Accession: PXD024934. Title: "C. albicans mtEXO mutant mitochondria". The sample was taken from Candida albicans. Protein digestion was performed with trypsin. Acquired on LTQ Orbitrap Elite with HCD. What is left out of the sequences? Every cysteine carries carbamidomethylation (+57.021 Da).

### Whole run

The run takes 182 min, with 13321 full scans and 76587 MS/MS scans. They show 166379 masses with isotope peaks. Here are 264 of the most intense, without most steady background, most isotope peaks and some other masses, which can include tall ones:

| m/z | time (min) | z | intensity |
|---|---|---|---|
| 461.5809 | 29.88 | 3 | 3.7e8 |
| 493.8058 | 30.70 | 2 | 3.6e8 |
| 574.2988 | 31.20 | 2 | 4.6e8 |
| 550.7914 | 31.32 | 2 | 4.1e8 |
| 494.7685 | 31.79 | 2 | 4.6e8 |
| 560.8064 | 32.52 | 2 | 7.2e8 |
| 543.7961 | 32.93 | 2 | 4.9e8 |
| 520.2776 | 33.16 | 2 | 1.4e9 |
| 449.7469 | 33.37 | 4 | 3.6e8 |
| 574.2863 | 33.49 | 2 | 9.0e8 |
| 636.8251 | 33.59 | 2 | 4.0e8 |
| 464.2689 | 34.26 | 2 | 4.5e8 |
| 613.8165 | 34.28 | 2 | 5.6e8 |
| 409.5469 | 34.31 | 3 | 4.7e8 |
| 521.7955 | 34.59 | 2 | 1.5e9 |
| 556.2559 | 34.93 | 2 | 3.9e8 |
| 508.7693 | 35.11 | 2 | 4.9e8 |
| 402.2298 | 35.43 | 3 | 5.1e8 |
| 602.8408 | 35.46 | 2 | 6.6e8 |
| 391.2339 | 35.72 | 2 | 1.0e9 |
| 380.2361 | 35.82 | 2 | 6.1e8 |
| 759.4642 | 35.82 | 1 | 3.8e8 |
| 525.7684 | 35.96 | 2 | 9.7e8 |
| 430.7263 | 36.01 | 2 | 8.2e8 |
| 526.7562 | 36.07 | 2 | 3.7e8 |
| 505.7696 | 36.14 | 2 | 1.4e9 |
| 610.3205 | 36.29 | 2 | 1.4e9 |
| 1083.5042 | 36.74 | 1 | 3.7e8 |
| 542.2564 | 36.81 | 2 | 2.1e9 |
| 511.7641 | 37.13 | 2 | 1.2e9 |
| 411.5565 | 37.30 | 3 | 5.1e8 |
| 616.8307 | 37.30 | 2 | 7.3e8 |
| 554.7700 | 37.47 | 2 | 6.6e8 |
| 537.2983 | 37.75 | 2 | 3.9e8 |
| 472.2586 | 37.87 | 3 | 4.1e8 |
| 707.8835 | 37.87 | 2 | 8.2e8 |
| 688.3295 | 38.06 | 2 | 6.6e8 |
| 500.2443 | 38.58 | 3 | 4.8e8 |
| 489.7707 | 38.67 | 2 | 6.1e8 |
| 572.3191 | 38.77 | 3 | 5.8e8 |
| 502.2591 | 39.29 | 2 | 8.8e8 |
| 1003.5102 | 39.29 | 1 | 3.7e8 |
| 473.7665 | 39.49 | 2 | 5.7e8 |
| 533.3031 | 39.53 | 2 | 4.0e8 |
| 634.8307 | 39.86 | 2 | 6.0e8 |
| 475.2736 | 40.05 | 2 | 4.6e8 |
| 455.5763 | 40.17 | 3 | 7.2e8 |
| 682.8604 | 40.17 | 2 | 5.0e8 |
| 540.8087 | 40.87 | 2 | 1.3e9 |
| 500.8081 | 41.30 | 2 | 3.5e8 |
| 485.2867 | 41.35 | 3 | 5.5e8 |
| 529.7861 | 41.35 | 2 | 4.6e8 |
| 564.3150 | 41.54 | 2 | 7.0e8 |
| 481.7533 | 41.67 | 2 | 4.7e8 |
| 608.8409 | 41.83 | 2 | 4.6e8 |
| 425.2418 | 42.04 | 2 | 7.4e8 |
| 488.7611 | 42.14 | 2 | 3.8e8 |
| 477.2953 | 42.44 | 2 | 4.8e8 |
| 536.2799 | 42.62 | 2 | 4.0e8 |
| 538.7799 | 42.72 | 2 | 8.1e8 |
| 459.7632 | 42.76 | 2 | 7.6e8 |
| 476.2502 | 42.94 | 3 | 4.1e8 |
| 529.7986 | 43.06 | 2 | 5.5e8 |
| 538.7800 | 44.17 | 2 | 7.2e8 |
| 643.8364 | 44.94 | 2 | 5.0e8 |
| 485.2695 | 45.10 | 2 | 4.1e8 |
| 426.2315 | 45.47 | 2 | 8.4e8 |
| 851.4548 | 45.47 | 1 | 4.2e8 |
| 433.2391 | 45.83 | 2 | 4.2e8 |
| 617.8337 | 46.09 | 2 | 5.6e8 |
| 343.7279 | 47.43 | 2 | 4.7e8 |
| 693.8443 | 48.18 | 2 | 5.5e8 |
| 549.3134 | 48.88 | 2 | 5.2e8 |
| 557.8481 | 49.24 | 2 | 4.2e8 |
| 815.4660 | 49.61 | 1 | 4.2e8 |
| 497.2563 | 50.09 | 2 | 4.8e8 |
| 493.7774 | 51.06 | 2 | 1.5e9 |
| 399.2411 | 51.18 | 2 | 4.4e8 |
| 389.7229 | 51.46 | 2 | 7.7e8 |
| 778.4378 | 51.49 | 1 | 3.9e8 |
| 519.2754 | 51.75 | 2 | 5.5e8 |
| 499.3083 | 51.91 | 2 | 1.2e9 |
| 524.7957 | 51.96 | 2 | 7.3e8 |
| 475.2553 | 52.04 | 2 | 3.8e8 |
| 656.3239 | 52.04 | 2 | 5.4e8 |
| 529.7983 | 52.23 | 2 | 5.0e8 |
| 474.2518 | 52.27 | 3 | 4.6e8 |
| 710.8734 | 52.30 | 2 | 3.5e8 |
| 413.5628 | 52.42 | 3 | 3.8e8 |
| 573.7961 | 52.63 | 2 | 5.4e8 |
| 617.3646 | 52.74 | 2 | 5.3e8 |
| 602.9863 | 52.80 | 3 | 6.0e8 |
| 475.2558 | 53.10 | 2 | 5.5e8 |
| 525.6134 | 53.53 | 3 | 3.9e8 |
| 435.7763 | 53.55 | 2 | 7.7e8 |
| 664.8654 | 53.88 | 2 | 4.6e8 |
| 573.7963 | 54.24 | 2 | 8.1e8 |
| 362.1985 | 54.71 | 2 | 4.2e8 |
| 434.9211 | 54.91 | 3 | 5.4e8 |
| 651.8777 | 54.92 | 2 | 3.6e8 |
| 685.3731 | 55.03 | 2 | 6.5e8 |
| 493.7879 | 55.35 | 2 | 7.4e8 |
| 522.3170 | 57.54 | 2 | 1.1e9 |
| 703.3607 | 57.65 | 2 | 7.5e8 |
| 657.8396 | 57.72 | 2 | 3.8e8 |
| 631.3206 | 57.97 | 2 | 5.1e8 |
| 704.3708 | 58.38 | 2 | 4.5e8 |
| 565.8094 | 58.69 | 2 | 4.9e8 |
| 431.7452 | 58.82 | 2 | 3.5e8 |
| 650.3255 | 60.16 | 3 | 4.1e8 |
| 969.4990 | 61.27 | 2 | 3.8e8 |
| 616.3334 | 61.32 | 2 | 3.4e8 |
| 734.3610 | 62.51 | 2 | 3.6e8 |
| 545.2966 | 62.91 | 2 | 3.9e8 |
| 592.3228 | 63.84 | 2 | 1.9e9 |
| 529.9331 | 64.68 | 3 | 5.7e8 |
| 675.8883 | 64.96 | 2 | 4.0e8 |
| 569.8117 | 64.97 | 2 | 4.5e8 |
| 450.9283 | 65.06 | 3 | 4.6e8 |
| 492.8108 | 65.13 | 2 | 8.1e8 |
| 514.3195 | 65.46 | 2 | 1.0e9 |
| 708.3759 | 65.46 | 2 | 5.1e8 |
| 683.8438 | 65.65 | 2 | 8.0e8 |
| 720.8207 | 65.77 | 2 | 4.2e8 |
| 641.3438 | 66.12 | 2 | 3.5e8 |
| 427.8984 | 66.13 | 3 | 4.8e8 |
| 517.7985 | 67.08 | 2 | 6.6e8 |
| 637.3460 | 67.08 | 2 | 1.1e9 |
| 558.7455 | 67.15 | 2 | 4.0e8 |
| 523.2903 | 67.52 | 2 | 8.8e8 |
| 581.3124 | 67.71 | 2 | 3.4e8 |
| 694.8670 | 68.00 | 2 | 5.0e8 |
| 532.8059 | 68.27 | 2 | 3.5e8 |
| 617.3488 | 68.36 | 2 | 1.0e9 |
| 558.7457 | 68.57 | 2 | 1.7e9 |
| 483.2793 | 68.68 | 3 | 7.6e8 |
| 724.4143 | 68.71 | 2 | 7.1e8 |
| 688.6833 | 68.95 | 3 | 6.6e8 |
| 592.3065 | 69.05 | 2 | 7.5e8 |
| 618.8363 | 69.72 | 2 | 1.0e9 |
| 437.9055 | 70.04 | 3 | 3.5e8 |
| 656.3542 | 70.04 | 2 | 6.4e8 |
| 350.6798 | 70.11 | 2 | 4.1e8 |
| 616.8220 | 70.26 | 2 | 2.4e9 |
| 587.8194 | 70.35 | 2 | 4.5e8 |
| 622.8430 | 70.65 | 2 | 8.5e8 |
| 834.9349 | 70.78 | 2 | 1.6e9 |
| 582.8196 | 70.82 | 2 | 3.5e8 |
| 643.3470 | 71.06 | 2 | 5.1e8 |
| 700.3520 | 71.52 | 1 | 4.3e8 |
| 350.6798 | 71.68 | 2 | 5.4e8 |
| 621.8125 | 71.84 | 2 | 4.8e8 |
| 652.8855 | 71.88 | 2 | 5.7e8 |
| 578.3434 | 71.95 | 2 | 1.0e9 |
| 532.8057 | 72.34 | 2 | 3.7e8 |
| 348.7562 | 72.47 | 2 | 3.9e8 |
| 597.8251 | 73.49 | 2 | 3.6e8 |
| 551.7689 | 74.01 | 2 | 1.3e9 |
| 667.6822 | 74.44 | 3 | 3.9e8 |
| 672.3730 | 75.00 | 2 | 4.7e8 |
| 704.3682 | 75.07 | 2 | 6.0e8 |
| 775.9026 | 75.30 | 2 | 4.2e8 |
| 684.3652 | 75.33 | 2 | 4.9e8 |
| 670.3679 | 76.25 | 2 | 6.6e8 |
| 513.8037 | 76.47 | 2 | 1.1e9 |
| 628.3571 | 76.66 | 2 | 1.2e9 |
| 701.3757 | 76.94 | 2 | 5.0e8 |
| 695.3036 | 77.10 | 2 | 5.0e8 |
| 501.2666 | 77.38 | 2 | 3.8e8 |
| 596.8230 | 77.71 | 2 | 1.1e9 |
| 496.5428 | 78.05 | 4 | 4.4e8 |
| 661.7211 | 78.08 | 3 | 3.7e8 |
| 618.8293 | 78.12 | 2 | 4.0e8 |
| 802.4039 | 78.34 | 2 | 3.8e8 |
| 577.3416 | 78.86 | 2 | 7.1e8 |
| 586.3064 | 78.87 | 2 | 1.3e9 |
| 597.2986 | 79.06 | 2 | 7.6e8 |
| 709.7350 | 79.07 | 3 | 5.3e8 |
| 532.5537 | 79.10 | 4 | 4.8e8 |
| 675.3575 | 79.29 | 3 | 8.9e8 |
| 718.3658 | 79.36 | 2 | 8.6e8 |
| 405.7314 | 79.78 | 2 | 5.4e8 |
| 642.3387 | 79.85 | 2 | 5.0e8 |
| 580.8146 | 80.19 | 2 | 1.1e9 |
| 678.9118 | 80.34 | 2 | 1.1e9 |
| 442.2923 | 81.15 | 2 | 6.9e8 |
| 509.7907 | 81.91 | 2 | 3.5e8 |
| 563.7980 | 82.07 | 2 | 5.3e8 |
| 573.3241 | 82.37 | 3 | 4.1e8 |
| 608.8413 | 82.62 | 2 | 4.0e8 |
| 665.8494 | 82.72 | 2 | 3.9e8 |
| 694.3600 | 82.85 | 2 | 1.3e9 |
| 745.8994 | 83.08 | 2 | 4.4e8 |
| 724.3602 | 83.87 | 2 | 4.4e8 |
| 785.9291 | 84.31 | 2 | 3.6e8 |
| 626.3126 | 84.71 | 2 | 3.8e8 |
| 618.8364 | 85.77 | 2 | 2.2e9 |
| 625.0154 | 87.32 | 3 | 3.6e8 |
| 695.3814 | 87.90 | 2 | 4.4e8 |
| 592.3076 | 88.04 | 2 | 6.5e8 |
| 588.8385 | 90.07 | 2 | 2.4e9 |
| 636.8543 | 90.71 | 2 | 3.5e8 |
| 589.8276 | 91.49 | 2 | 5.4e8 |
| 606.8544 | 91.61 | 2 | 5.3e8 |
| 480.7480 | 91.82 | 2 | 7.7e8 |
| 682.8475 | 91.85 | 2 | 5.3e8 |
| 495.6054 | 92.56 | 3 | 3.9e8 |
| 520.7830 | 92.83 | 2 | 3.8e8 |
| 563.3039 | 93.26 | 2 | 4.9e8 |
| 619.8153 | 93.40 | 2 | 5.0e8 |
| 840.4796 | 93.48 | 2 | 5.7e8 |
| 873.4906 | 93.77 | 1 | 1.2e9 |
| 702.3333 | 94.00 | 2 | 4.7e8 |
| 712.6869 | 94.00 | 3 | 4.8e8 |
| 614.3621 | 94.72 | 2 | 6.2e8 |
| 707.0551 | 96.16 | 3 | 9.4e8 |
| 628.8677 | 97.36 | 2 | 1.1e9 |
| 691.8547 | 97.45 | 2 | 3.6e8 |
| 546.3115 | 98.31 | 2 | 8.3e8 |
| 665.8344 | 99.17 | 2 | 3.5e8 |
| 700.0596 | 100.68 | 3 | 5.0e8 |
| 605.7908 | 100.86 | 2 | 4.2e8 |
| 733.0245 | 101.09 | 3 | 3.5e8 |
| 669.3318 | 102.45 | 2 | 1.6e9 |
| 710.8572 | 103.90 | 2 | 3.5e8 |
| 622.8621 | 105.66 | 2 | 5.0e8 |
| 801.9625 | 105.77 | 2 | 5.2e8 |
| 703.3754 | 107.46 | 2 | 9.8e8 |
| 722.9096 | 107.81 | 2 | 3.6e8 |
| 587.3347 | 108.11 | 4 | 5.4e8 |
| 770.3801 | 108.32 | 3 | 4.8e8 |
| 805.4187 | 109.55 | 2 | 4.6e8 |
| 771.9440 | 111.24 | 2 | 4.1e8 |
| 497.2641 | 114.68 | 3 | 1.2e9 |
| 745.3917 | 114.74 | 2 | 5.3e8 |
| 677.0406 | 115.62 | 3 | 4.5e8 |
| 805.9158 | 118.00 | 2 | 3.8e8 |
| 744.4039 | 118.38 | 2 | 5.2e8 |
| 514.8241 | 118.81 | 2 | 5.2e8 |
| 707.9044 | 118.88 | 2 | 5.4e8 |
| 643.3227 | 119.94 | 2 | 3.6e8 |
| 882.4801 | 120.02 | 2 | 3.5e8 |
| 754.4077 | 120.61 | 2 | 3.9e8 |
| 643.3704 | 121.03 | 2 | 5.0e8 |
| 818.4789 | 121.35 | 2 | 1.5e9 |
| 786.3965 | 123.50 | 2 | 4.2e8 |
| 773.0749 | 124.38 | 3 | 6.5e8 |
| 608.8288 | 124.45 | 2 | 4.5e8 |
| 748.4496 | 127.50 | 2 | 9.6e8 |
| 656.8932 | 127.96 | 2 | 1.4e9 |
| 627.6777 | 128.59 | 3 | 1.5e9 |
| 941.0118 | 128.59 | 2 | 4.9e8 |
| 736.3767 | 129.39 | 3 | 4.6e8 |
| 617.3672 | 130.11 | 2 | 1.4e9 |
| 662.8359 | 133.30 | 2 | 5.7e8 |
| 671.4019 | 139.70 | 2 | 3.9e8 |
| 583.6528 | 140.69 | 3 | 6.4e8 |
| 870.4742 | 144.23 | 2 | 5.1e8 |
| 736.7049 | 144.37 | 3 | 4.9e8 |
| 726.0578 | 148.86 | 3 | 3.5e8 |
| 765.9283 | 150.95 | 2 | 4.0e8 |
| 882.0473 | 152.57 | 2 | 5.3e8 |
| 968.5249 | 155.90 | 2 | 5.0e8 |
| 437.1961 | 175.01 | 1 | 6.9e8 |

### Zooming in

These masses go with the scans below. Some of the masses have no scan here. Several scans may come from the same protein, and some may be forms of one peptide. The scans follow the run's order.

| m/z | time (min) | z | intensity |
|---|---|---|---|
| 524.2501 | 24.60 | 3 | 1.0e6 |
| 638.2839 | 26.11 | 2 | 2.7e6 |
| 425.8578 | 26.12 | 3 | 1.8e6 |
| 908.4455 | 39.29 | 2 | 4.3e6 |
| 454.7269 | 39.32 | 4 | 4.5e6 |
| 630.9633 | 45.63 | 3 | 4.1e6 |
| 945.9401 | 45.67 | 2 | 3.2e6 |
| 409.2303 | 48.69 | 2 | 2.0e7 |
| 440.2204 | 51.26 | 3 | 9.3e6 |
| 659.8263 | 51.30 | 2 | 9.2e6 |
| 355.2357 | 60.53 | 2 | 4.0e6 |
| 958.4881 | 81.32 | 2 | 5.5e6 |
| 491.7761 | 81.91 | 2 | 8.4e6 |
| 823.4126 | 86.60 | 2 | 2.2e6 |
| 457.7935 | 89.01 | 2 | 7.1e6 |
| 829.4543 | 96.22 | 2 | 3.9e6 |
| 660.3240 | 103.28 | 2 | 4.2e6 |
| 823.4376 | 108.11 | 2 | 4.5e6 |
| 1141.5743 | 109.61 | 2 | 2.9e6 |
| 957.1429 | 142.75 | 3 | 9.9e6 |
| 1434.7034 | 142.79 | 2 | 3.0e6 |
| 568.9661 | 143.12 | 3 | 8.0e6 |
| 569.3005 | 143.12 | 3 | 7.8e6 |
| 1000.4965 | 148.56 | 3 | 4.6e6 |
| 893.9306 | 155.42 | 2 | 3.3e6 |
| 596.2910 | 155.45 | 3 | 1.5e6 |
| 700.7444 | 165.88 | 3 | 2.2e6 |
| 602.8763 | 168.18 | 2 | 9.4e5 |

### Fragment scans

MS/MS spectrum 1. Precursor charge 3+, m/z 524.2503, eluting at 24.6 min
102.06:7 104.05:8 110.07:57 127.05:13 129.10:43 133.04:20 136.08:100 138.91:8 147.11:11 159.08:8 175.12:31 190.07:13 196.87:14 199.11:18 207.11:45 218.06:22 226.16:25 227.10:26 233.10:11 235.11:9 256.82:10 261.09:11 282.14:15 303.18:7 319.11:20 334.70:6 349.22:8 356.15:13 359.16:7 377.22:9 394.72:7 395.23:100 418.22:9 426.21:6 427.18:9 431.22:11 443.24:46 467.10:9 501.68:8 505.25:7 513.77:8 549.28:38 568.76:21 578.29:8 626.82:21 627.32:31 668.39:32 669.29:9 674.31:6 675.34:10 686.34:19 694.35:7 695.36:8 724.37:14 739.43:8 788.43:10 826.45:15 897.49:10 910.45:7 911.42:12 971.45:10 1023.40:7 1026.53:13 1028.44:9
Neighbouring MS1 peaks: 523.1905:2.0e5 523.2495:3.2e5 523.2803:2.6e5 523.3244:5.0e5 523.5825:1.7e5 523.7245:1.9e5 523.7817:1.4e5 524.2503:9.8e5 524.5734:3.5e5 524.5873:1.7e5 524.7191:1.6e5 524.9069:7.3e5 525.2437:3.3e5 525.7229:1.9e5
Peak labels:
ion	m/z
y1 +R	175.12
y4 +PGN	443.24
y6 +PK	668.39
y6^2+	334.70
y7 +A	739.43
y8 +S	826.45
y9 +A	897.49
y10 +E	1026.53
y10^2+	513.77
y11^2+ +E	578.29
y12^2+ +P	626.82
y12^3+	418.22
b2 +CG	218.06
b3 +T	319.11
y4-17	426.21
y10-17^2+	505.25
a1	133.04
a2	190.07
int PEE	356.15
int PEEA	427.18
immonium E	102.06
y12^2+ 13C	627.32
Hits: {"CGTPEEASAPKPGNR": "99%"}
From: Chitin synthase 3 (CHS3, P30573)

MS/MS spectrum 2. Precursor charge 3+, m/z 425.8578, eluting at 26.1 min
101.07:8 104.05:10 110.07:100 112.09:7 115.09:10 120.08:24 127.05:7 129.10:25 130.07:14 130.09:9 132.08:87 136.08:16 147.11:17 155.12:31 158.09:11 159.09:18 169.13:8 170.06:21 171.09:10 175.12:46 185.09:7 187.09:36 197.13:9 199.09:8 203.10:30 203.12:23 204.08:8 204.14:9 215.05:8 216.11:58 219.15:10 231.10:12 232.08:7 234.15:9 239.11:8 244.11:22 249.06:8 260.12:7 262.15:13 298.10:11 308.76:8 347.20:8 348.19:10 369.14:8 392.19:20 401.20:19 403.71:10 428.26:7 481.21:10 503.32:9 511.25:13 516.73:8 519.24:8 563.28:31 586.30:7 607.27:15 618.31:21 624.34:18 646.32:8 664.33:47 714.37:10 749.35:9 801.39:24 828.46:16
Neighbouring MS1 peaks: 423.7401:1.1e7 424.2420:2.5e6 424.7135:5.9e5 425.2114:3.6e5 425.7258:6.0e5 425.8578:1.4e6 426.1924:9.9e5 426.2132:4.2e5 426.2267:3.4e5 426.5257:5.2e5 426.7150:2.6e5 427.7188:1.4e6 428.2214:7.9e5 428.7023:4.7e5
Peak labels:
ion	m/z
y1 +R	175.12
y3 +TA	347.20
y5 +SE	563.28
y6 +T	664.33
y7 +H	801.39
y7^2+	401.20
y8^2+ +C	481.21
y9^2+ +A	516.73
b2 +GW	244.11
y1-17	158.09
y6-18	646.32
y7-18^2+	392.19
a2	216.11
int ACH	369.14
immonium H	110.07
immonium R-17	112.09
immonium W	159.09
Hits: {"GWACHTSETAR": "99%"}
From: Chitin synthase 3 (CHS3, P30573)

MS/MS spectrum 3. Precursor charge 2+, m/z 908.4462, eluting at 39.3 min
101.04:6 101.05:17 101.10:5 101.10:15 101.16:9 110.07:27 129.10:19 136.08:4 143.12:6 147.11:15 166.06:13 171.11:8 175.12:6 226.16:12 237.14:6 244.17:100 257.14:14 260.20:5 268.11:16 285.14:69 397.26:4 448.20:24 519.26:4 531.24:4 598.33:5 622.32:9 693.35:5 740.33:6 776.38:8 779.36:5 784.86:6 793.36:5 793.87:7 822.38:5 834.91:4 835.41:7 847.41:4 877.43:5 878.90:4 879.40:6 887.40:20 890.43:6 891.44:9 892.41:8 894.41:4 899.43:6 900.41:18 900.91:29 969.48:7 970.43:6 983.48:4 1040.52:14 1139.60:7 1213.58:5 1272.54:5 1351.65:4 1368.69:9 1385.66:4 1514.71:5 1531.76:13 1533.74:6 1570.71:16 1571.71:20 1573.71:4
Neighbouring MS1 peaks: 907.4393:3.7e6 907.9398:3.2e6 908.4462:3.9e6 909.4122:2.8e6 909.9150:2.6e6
Peak labels:
ion	m/z
y1 +K	147.11
y2 +I	260.20
y3 +H	397.26
y5 +SN	598.33
y8 +NQE	969.48
y9 +A	1040.52
y12 +TQV	1368.69
y13 +Y	1531.76
y14^2+ +H	834.91
b2 +FH	285.14
b3 +Y	448.20
b6 +TQV	776.38
b7 +A	847.41
y1-18	129.10
b4-18	531.24
a2	257.14
immonium H	110.07
immonium Y	136.08
y14^2+ 13C	835.41
Hits: {"FHYTQVANQESNHIK": "99%"}
From: Chitin synthase 3 (CHS3, P30573)

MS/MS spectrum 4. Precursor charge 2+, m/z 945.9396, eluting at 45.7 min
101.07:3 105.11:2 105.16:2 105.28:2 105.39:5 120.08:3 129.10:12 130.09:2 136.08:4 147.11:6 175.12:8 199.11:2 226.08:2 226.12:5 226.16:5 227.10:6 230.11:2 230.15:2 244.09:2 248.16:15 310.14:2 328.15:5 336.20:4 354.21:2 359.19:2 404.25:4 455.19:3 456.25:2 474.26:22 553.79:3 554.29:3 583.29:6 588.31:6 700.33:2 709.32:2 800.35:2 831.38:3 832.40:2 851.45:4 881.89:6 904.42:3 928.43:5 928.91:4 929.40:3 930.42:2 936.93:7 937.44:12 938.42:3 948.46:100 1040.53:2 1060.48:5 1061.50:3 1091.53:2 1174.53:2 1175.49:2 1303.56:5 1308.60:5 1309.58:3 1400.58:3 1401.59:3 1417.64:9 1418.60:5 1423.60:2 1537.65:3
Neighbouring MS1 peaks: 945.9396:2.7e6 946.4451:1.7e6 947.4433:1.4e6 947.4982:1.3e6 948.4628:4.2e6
Peak labels:
ion	m/z
y1 +K	147.11
y2 +T	248.16
y4 +PE	474.26
y5 +N	588.31
y7 +NE	831.38
y9 +FL	1091.53
y11 +GC	1308.60
y12 +D	1423.60
y13 +N	1537.65
y15^2+ +PQ	881.89
b2 +KP	226.16
b3 +Q	354.21
b5 +ND	583.29
b7 +GC	800.35
b9 +FL	1060.48
b10 +N	1174.53
b11 +E	1303.56
b12 +N	1417.64
b12^2+	709.32
y1-18	129.10
y1-17	130.09
y2-18	230.15
y3-18	359.19
y4-18	456.25
y6-17	700.33
b3-18	336.20
b8-18	929.40
b12-17	1400.58
precursor-18^2+	936.93
precursor-17^2+	937.44
int PE-28	199.11
int NE-18	226.08
int PQ	226.12
int PE	227.10
int NE	244.09
int PET-18	310.14
int PET	328.15
int PQND	455.19
immonium Q	101.07
immonium F	120.08
Hits: {"KPQNDGCFLNENPETK": "99%"}
From: Uncharacterized protein (CAALFM_C200510WA, A0A1D8PG52)

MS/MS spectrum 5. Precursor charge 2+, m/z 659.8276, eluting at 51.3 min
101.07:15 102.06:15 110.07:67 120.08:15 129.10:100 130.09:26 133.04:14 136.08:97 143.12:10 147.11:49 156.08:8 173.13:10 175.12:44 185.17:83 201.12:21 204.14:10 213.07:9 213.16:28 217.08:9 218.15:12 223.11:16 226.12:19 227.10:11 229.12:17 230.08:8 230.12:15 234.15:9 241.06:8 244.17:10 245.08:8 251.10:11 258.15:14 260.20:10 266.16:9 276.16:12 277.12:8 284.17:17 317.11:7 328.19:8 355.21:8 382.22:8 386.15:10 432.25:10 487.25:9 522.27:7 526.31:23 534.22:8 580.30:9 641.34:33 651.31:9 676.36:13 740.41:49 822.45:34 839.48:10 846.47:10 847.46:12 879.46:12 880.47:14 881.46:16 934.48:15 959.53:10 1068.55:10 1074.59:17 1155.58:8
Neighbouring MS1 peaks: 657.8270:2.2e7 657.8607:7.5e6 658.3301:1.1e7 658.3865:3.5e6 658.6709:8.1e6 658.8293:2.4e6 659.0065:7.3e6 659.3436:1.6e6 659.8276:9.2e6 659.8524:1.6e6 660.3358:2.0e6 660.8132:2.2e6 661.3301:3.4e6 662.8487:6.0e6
Peak labels:
ion	m/z
y1 +R	175.12
y4 +TLH	526.31
y5 +D	641.34
y6 +V	740.41
y7 +V	839.48
y9 +DN	1068.55
y10 +S	1155.58
b2 +YS	251.10
y7-17	822.45
a2	223.11
precursor-17^2+	651.31
int SDN	317.11
immonium H	110.07
immonium Y	136.08
Hits: {"YSDNVVDTLHR": "99%"}
From: Chitin synthase 3 (CHS3, P30573)

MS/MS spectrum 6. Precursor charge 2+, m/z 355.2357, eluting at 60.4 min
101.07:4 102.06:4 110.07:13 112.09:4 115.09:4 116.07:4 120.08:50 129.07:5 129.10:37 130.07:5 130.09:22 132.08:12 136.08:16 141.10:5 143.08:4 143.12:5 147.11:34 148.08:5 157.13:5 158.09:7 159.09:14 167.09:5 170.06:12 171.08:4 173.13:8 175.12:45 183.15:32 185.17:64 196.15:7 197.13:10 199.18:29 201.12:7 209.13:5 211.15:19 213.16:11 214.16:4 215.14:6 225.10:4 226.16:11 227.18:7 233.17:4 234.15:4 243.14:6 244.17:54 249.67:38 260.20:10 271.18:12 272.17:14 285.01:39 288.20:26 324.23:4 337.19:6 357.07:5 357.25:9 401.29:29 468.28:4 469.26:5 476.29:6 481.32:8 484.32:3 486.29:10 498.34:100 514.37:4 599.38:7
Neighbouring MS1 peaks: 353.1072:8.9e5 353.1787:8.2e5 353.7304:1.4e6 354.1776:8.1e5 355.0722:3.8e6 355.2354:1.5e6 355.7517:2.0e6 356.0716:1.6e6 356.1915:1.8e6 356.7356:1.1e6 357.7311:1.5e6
Peak labels: none made
Hits: unknown

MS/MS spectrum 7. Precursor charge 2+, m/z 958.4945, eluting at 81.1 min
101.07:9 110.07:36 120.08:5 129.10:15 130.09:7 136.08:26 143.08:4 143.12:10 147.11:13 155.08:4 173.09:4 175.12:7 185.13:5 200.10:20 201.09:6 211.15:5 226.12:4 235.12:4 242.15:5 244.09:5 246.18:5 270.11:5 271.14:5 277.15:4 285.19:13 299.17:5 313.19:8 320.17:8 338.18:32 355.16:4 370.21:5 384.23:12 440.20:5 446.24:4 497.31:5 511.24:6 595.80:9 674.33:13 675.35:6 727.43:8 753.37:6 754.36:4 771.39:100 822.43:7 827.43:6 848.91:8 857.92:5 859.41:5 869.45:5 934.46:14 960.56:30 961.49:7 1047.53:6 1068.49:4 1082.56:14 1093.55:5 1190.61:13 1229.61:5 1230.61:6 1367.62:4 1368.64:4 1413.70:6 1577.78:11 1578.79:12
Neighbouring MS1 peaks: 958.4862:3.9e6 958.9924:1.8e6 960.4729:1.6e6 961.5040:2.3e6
Peak labels:
ion	m/z
y1 +K	147.11
y5	446.24
y7 +PM	674.33
y8 +P	771.39
y9 +Y	934.46
y10 +L	1047.53
b2 +AA	143.08
b3 +G	200.10
b4 +I	313.19
b10	869.45
y1-18	129.10
y1-17	130.09
y8-17	754.36
a4	285.19
int AGI	242.15
int GIQ	299.17
int AGIQ	370.21
int PPMN	440.20
int PPMNA	511.24
immonium Q	101.07
immonium Y	136.08
Hits: {"AAGIQAGSNVLYPPMNAGGK": "90%"}
From: Chitin synthase 3 (CHS3, P30573)

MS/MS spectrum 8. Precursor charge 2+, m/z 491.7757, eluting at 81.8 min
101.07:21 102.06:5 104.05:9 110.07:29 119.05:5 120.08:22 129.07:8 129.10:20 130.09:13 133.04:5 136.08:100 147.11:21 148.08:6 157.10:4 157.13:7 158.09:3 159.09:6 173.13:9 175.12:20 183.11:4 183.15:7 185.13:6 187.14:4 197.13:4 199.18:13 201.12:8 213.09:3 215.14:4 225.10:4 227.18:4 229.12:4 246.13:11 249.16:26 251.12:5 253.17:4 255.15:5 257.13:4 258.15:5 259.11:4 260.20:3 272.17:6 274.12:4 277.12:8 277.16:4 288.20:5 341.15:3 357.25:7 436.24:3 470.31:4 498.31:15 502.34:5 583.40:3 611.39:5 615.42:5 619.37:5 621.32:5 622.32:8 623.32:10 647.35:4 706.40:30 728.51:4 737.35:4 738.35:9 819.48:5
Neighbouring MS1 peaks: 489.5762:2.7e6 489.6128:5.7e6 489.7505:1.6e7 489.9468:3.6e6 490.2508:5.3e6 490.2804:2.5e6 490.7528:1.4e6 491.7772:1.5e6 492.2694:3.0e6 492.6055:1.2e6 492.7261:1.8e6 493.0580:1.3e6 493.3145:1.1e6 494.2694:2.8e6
Peak labels:
ion	m/z
y1 +R	175.12
y2 +L	288.20
y5 +SLM	619.37
y6 +S	706.40
y7 +L	819.48
b2 +YL	277.16
y1-17	158.09
a2	249.16
immonium M	104.05
immonium Y	136.08
Hits: {"YLSSLMLR": "98%"}
From: Chitin synthase 3 (CHS3, P30573)

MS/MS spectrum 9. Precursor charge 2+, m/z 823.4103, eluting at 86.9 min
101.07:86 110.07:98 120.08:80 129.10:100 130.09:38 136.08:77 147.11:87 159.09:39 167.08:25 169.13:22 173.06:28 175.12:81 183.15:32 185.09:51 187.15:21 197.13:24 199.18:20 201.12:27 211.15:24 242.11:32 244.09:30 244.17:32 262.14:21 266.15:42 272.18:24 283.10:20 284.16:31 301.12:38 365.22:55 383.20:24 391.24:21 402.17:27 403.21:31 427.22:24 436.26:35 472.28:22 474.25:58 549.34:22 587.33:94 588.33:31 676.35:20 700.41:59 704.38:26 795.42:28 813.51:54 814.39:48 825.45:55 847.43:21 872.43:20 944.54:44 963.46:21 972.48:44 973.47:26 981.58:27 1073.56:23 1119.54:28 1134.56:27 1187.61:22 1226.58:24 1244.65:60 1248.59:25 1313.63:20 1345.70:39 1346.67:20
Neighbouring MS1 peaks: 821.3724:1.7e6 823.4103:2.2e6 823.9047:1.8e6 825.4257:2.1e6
Peak labels:
ion	m/z
y1 +R	175.12
y3 +NN	403.21
y4 +A	474.25
y5 +L	587.33
y6 +I	700.41
y7 +L	813.51
y8 +M	944.54
y11 +GNE	1244.65
y12 +T	1345.70
b2 +DG	173.06
b3 +Q	301.12
b4 +T	402.17
b3-18	283.10
b12-17	1226.58
immonium Q	101.07
Hits: {"DGQTGNEMLILANNR": "90%"}
From: Uncharacterized protein (CAALFM_C200510WA, A0A1D8PG52)

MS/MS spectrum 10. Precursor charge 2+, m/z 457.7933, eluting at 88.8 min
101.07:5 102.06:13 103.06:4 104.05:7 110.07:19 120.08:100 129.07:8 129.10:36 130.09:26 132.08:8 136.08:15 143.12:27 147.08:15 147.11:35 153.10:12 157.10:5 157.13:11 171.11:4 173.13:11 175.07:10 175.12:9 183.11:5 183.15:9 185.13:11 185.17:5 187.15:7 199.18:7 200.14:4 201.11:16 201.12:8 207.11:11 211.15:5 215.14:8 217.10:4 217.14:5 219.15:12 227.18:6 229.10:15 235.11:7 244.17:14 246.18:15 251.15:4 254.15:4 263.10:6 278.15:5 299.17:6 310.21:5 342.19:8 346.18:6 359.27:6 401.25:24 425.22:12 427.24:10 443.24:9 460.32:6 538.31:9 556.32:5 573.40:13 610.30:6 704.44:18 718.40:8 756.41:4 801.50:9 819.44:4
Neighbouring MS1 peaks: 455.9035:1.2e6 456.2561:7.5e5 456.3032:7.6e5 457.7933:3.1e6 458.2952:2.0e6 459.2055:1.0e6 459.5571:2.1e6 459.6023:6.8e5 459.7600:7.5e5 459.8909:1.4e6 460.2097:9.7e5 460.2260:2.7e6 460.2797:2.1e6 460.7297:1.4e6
Peak labels:
ion	m/z
y1 +K	147.11
y2 +V	246.18
y3 +I	359.27
y4 +T	460.32
y5 +I	573.40
y6 +M	704.44
y7 +P	801.50
y7^2+	401.25
b2 +IP	211.15
b3 +M	342.19
b5 +IT	556.32
y1-18	129.10
y1-17	130.09
b5-18	538.31
a2	183.15
int MIT	346.18
int PMIT	443.24
immonium M	104.05
Hits: {"IPMITIVK": "99%"}
From: Chitin synthase 3 (CHS3, P30573)

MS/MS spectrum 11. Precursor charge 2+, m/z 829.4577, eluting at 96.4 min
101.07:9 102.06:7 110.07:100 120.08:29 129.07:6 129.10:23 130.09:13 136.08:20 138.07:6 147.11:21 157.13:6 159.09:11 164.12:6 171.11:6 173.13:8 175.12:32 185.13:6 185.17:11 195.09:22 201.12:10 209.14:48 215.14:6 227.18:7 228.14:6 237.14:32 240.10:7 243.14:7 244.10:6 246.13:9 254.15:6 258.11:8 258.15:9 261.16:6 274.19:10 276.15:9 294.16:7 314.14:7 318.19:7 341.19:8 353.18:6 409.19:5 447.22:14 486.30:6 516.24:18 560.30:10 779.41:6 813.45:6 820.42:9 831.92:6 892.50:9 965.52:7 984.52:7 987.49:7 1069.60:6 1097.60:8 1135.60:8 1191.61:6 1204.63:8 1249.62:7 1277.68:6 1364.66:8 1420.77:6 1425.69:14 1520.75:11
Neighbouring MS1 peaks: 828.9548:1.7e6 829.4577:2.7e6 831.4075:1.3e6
Peak labels:
ion	m/z
y1 +K	147.11
y4 +GNE	447.22
y5 +I	560.30
b9	984.52
b10 +I	1097.60
y1-18	129.10
y1-17	130.09
y2-18	258.15
y8-18	813.45
a1	102.06
a10	1069.60
Hits: {"ERNEALLSAIIGNEK selected as M+1": "90%"}
From: Cwh8p (CWH8, Q59VX6)

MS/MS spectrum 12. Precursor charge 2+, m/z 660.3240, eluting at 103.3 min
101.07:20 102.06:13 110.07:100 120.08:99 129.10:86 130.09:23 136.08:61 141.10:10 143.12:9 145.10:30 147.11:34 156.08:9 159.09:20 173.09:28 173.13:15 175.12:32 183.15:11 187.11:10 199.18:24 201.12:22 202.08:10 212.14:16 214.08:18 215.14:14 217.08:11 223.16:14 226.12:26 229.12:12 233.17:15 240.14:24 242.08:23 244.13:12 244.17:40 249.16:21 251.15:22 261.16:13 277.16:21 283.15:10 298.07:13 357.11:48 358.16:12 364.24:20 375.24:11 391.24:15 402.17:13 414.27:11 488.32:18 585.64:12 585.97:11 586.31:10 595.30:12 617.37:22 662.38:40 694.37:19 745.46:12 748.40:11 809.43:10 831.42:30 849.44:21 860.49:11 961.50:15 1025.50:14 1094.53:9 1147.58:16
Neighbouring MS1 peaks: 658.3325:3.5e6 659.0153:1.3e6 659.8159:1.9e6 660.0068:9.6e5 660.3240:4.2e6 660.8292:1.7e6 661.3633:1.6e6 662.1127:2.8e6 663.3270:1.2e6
Peak labels: none made
Hits: none found

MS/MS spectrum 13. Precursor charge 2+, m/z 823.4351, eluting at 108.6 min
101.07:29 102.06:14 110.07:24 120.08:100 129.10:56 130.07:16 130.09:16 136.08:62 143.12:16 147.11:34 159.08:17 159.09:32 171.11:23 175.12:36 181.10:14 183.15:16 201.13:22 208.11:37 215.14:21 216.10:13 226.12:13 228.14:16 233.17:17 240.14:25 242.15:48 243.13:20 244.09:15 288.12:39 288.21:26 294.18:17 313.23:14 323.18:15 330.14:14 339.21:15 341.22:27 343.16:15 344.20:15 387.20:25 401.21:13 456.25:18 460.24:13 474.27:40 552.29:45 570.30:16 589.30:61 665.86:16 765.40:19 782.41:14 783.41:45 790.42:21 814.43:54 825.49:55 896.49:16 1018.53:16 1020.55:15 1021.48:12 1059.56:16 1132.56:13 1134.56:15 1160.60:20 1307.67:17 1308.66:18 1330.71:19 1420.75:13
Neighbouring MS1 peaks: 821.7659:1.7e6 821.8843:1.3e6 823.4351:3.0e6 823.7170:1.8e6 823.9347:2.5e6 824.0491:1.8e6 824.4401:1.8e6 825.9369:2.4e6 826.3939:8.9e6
Peak labels:
ion	m/z
y1 +K	147.11
y11	1132.56
b2 +TG	159.08
b3 +E	288.12
b4 +I	401.21
y1-18	129.10
y1-17	130.09
y2-17	201.13
precursor-18^2+	814.43
immonium Q	101.07
immonium E	102.06
Hits: {"TGEILAEGIDMAQVAK": "45%"}
From: Uncharacterized protein (CAALFM_CR08880CA, A0A1D8PTT3), if the peptide is right

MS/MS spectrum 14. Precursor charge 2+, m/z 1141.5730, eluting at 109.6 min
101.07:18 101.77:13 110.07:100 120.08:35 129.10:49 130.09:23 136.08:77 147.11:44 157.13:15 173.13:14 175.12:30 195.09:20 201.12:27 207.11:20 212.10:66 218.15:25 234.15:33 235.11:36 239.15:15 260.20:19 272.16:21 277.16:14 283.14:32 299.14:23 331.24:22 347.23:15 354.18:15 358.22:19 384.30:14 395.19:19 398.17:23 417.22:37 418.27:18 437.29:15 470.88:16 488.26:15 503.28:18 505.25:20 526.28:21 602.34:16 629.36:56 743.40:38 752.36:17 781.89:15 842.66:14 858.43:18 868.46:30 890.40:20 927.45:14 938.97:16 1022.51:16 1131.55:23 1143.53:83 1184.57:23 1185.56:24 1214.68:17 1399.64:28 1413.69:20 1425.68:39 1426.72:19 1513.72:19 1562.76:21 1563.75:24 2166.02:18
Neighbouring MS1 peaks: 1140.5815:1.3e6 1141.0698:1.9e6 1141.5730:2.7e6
Peak labels:
ion	m/z
y1 +K	147.11
y2 +S	234.15
y3 +L	347.23
y4 +A	418.27
y6 +PN	629.36
y7 +N	743.40
y8 +D	858.43
y10 +YY	1184.57
y12 +SQ	1399.64
b2 +LS	201.12
y1-18	129.10
y1-17	130.09
a2	173.13
precursor-18^2+	1131.55
int ALS	272.16
int PNA	283.14
int PNAD	398.17
immonium Q	101.07
immonium Y	136.08
Hits: {"LSLGPNADLSQYYDNPNALSK selected as M+2": "95%"}
From: Chitin synthase 3 (CHS3, P30573)

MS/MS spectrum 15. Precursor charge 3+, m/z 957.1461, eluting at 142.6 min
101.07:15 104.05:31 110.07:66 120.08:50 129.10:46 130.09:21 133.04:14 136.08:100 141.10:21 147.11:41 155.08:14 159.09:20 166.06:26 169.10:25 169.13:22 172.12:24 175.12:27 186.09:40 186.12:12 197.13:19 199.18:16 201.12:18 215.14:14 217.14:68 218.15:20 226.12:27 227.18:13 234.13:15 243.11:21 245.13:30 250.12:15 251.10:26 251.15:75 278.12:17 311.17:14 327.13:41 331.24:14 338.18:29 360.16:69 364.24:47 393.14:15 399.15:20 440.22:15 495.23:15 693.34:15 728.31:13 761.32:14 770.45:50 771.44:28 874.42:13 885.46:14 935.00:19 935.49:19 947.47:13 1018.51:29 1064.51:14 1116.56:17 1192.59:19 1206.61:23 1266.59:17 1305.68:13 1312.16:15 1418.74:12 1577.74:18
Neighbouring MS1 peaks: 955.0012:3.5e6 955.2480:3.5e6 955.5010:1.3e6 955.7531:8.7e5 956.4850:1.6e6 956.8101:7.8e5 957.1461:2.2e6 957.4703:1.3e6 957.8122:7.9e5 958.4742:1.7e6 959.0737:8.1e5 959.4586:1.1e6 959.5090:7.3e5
Peak labels:
ion	m/z
y1 +K	147.11
y2 +A	218.15
y3 +I	331.24
y7	770.45
b2 +ML	245.13
b3 +D	360.16
y1-18	129.10
y1-17	130.09
y2-17	201.12
a2	217.14
int NPV	311.17
int DPN	327.13
int DYN	393.14
int PNDI	440.22
int PVPFDH	693.34
immonium M	104.05
immonium H	110.07
immonium F	120.08
immonium Y	136.08
Hits: {"MLDYNPVPFDHTYILYDPNDIIAK selected as M+2": "90%"}
From: Cwh8p (CWH8, Q59VX6)

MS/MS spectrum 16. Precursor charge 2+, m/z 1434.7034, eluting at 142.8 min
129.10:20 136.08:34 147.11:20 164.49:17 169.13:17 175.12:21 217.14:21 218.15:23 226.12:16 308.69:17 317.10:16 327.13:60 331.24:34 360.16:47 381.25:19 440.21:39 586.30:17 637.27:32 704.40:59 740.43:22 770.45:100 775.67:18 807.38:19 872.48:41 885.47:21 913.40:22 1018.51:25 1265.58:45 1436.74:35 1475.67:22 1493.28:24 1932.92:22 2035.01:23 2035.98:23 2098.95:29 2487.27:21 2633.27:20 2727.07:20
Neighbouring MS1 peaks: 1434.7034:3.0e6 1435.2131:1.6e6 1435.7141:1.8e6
Peak labels:
ion	m/z
y1 +K	147.11
y2 +A	218.15
y3 +I	331.24
y7	770.45
y8 +D	885.47
y17	2035.01
b3 +MLD	360.16
b5 +YN	637.27
y1-18	129.10
b22-17	2633.27
a2	217.14
int DPN	327.13
int PNDI	440.21
immonium Y	136.08
Hits: {"MLDYNPVPFDHTYILYDPNDIIAK selected as M+1": "80%", "MLDYN[+0.9840]PVPFDHTYILYDPNDIIAK": "10%"}
From: Cwh8p (CWH8, Q59VX6)

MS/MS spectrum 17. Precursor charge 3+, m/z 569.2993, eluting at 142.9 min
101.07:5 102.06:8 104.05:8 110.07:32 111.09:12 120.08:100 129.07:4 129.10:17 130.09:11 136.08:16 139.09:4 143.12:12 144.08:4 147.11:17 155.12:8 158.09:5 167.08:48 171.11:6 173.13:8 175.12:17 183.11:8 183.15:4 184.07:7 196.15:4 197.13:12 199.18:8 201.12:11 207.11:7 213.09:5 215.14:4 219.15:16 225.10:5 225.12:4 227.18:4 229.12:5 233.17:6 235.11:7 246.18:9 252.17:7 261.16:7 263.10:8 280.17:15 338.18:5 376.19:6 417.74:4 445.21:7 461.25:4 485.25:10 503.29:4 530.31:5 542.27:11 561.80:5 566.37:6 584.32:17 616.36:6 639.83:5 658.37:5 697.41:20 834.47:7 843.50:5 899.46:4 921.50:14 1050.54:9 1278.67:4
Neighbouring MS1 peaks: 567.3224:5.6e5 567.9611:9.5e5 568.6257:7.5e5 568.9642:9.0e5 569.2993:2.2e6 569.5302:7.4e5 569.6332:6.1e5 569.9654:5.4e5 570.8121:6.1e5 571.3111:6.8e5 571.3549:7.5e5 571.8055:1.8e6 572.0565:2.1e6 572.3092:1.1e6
Peak labels: none made
Hits: none found

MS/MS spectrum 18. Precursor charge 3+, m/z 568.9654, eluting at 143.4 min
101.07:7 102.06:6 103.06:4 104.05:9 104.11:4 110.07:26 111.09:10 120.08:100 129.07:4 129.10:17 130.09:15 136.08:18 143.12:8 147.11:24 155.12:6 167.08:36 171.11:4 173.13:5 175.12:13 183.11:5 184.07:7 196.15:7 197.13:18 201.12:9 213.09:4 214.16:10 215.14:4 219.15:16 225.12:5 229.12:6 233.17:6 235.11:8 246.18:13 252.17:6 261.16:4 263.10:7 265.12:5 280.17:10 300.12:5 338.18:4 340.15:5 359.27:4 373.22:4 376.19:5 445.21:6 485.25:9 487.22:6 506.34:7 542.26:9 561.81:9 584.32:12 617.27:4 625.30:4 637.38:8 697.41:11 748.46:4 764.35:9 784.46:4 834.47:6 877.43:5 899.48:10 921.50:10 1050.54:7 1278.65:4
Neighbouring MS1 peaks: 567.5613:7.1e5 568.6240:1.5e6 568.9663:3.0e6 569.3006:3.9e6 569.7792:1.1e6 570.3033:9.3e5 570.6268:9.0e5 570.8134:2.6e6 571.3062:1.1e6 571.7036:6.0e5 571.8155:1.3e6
Peak labels:
ion	m/z
y1 +K	147.11
y2 +V	246.18
y1-18	129.10
y1-17	130.09
a2	219.15
int PDS	300.12
immonium E	102.06
immonium M	104.05
immonium H	110.07
immonium F	120.08
Hits: {"VFPDSLTHMVAEMVK selected as M+1": "40%", "KKSGQLSETNDQELK": "10%"}
From: Chitin synthase 3 (CHS3, P30573), if the peptide is right

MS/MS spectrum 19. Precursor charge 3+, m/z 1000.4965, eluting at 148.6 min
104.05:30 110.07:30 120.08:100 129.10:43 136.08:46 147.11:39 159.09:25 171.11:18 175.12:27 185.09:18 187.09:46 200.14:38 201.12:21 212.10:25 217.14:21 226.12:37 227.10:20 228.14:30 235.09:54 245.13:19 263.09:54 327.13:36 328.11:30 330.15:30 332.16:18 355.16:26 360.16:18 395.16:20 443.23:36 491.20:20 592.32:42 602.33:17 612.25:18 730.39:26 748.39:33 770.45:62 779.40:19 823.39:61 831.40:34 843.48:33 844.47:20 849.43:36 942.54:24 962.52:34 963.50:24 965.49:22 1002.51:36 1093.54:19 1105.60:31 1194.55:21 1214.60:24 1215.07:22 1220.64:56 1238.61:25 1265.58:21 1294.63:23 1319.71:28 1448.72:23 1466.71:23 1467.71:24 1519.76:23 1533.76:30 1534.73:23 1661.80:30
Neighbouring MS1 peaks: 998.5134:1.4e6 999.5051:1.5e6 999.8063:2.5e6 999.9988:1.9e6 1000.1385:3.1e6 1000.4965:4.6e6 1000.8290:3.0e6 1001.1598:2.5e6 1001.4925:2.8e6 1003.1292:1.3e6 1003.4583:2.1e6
Peak labels:
ion	m/z
y1 +K	147.11
y7	770.45
b2 +MM	263.09
b4 +LD	491.20
y1-18	129.10
y2-18	200.14
y2-17	201.12
a2	235.09
int DPN	327.13
int MLD	360.16
immonium M	104.05
immonium H	110.07
immonium F	120.08
immonium Y	136.08
Hits: {"MMLDYNPVPFDHTYILYDPNDIIAK selected as M+1": "55%"}
From: Cwh8p (CWH8, Q59VX6), if the peptide is right

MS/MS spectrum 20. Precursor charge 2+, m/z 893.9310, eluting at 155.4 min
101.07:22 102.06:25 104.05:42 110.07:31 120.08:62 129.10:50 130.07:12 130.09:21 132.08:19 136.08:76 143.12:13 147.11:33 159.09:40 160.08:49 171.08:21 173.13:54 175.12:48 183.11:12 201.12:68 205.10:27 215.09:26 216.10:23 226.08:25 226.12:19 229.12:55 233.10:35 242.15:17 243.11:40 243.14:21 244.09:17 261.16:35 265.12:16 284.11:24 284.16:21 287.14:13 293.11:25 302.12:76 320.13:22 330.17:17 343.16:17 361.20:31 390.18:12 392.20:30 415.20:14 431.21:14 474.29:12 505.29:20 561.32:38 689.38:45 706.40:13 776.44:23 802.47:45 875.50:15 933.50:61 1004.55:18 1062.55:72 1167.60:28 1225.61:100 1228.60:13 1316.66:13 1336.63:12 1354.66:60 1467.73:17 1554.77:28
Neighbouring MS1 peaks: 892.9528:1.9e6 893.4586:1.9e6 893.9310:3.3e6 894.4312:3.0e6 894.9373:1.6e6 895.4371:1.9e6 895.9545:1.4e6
Peak labels:
ion	m/z
y1 +R	175.12
y2 +W	361.20
y3 +I	474.29
y4 +S	561.32
y5 +Q	689.38
y6 +L	802.47
y7 +M	933.50
y8 +E	1062.55
y9 +Y	1225.61
y10 +E	1354.66
y11 +L	1467.73
y12 +S	1554.77
b2 +MT	233.10
b3 +S	320.13
b2-18	215.09
b3-18	302.12
b4-18	415.20
a2	205.10
int SL-28	173.13
int SL-18	183.11
int SL	201.12
int QS	216.10
int LQ	242.15
int LE	243.14
int EY-28	265.12
int EY	293.11
int SLE	330.17
int TSLE	431.21
immonium Q	101.07
immonium E	102.06
immonium M	104.05
immonium Y	136.08
immonium W	159.09
Hits: {"MTSLEYEMLQSIWR": "99%"}
From: Chitin synthase 3 (CHS3, P30573)
Likely interfering peptide: VENQFYEVASLLMNK (2+, m/z 892.95): y1 147.11, b2 229.12, y2 261.16, b3 343.16, y3 392.20, y4 505.29, y7 776.44, y9 1004.55

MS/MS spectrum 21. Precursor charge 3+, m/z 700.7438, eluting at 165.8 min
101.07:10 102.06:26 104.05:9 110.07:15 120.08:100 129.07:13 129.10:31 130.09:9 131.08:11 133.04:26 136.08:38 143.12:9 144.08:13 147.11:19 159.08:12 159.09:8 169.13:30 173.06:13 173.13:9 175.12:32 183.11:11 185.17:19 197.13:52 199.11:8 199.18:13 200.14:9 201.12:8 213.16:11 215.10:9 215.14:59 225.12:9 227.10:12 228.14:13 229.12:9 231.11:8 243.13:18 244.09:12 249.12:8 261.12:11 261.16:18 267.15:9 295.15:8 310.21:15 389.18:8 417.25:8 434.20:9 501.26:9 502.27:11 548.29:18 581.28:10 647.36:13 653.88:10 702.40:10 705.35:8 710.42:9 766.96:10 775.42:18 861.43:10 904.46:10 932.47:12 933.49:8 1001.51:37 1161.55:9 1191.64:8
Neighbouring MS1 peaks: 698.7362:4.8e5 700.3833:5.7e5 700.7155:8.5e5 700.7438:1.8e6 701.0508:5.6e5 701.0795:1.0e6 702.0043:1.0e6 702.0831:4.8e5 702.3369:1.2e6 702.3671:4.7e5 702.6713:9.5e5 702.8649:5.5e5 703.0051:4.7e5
Peak labels:
ion	m/z
y1 +K	147.11
y2 +N	261.16
y2^2+	131.08
y12^2+	653.88
y13^2+ +I	710.42
y14^2+ +I	766.96
b2 +EI	243.13
y1-18	129.10
y1-17	130.09
b2-18	225.12
a1	102.06
a2	215.14
int PVI	310.21
immonium H	110.07
Hits: {"EIEPVIIVGGHLINELINK": "90%"}
From: Cwh8p (CWH8, Q59VX6)

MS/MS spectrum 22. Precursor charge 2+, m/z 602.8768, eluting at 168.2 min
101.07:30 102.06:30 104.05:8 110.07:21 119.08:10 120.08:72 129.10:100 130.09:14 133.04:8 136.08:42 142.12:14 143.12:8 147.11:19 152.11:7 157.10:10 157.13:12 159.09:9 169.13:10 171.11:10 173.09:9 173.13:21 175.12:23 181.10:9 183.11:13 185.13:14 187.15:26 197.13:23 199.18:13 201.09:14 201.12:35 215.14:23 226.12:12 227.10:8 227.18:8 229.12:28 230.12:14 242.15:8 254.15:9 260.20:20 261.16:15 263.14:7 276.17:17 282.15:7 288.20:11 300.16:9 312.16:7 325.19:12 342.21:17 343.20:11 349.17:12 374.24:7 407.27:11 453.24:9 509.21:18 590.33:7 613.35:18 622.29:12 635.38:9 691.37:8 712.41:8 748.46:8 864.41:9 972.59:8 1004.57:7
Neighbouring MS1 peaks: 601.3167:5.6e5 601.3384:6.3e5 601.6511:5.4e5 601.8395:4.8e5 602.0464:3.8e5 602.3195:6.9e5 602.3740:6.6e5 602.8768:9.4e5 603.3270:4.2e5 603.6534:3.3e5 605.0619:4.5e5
Peak labels:
ion	m/z
y2 +KL	260.20
y3 +F	407.27
y5 +DI	635.38
y6 +L	748.46
b2 +LT	215.14
b3 +Q	343.20
y8-17	972.59
b2-18	197.13
b3-18	325.19
a2	187.15
int LLD	342.21
immonium Q	101.07
immonium F	120.08
Hits: {"LTQLLDIFKL selected as M+1": "99%"}
From: Uncharacterized protein (CAALFM_C200510WA, A0A1D8PG52)

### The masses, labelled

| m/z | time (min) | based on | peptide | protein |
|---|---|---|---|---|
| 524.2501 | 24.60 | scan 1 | CGTPEEASAPKPGNR | CHS3 |
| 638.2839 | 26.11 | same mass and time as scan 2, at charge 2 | GWACHTSETAR | CHS3 |
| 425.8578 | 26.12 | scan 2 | GWACHTSETAR | CHS3 |
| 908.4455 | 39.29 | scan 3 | FHYTQVANQESNHIK | CHS3 |
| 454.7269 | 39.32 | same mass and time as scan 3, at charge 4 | FHYTQVANQESNHIK | CHS3 |
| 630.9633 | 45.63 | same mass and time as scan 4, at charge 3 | KPQNDGCFLNENPETK | Uncharacterized protein (A0A1D8PG52) |
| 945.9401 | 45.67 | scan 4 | KPQNDGCFLNENPETK | Uncharacterized protein (A0A1D8PG52) |
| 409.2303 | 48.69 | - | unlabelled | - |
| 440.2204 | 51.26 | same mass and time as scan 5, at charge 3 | YSDNVVDTLHR | CHS3 |
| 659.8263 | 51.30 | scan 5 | YSDNVVDTLHR | CHS3 |
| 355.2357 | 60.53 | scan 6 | unlabelled | - |
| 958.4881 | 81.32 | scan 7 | AAGIQAGSNVLYPPMNAGGK | CHS3 |
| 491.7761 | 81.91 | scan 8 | YLSSLMLR | CHS3 |
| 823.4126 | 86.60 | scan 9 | DGQTGNEMLILANNR | Uncharacterized protein (A0A1D8PG52) |
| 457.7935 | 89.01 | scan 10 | IPMITIVK | CHS3 |
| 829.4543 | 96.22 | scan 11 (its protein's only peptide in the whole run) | ERNEALLSAIIGNEK selected as M+1 | CWH8 (rests on one peptide) |
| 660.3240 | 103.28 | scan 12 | unlabelled | - |
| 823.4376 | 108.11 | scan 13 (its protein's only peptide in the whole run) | TGEILAEGIDMAQVAK (only a guess) | Uncharacterized protein (A0A1D8PTT3), if the peptide is right (rests on one peptide) |
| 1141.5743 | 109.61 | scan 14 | LSLGPNADLSQYYDNPNALSK selected as M+2 | CHS3 |
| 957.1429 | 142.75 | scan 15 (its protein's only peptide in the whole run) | MLDYNPVPFDHTYILYDPNDIIAK selected as M+2 | CWH8 (rests on one peptide) |
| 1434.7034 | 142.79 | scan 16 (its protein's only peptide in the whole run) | MLDYNPVPFDHTYILYDPNDIIAK selected as M+1 (uncertain) | CWH8 (rests on one peptide) |
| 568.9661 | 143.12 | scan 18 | VFPDSLTHMVAEMVK selected as M+1 (only a guess) | CHS3, if the peptide is right |
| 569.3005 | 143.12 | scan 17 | unlabelled | - |
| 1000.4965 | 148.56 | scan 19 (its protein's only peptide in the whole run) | MMLDYNPVPFDHTYILYDPNDIIAK selected as M+1 (uncertain) | CWH8, if the peptide is right (rests on one peptide) |
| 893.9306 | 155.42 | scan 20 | MTSLEYEMLQSIWR | CHS3 |
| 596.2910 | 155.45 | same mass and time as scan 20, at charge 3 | MTSLEYEMLQSIWR | CHS3 |
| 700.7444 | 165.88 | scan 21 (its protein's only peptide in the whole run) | EIEPVIIVGGHLINELINK | CWH8 (rests on one peptide) |
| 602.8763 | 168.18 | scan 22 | LTQLLDIFKL selected as M+1 | Uncharacterized protein (A0A1D8PG52) |

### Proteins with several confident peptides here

- Scans 1, 2, 3, 5, 7, 8, 10, 14 and 20: 9 peptides of Chitin synthase 3 (CHS3, P30573). These scans cover residues 46-60, 260-279, 337-347, 541-561, 772-794, 816-829, 945-955 and 966-973 of its 1213 residues. Scan 18 may belong here too.
- Scans 4, 9 and 22: 3 peptides of Uncharacterized protein (CAALFM_C200510WA, A0A1D8PG52). These scans cover residues 288-303, 305-319 and 325-334 of its 334 residues.
- Scans 11, 15, 16 and 21: 3 peptides of Cwh8p (CWH8, Q59VX6). These scans cover residues 2-25, 50-68 and 222-236 of its 241 residues. Scan 19 may belong here too.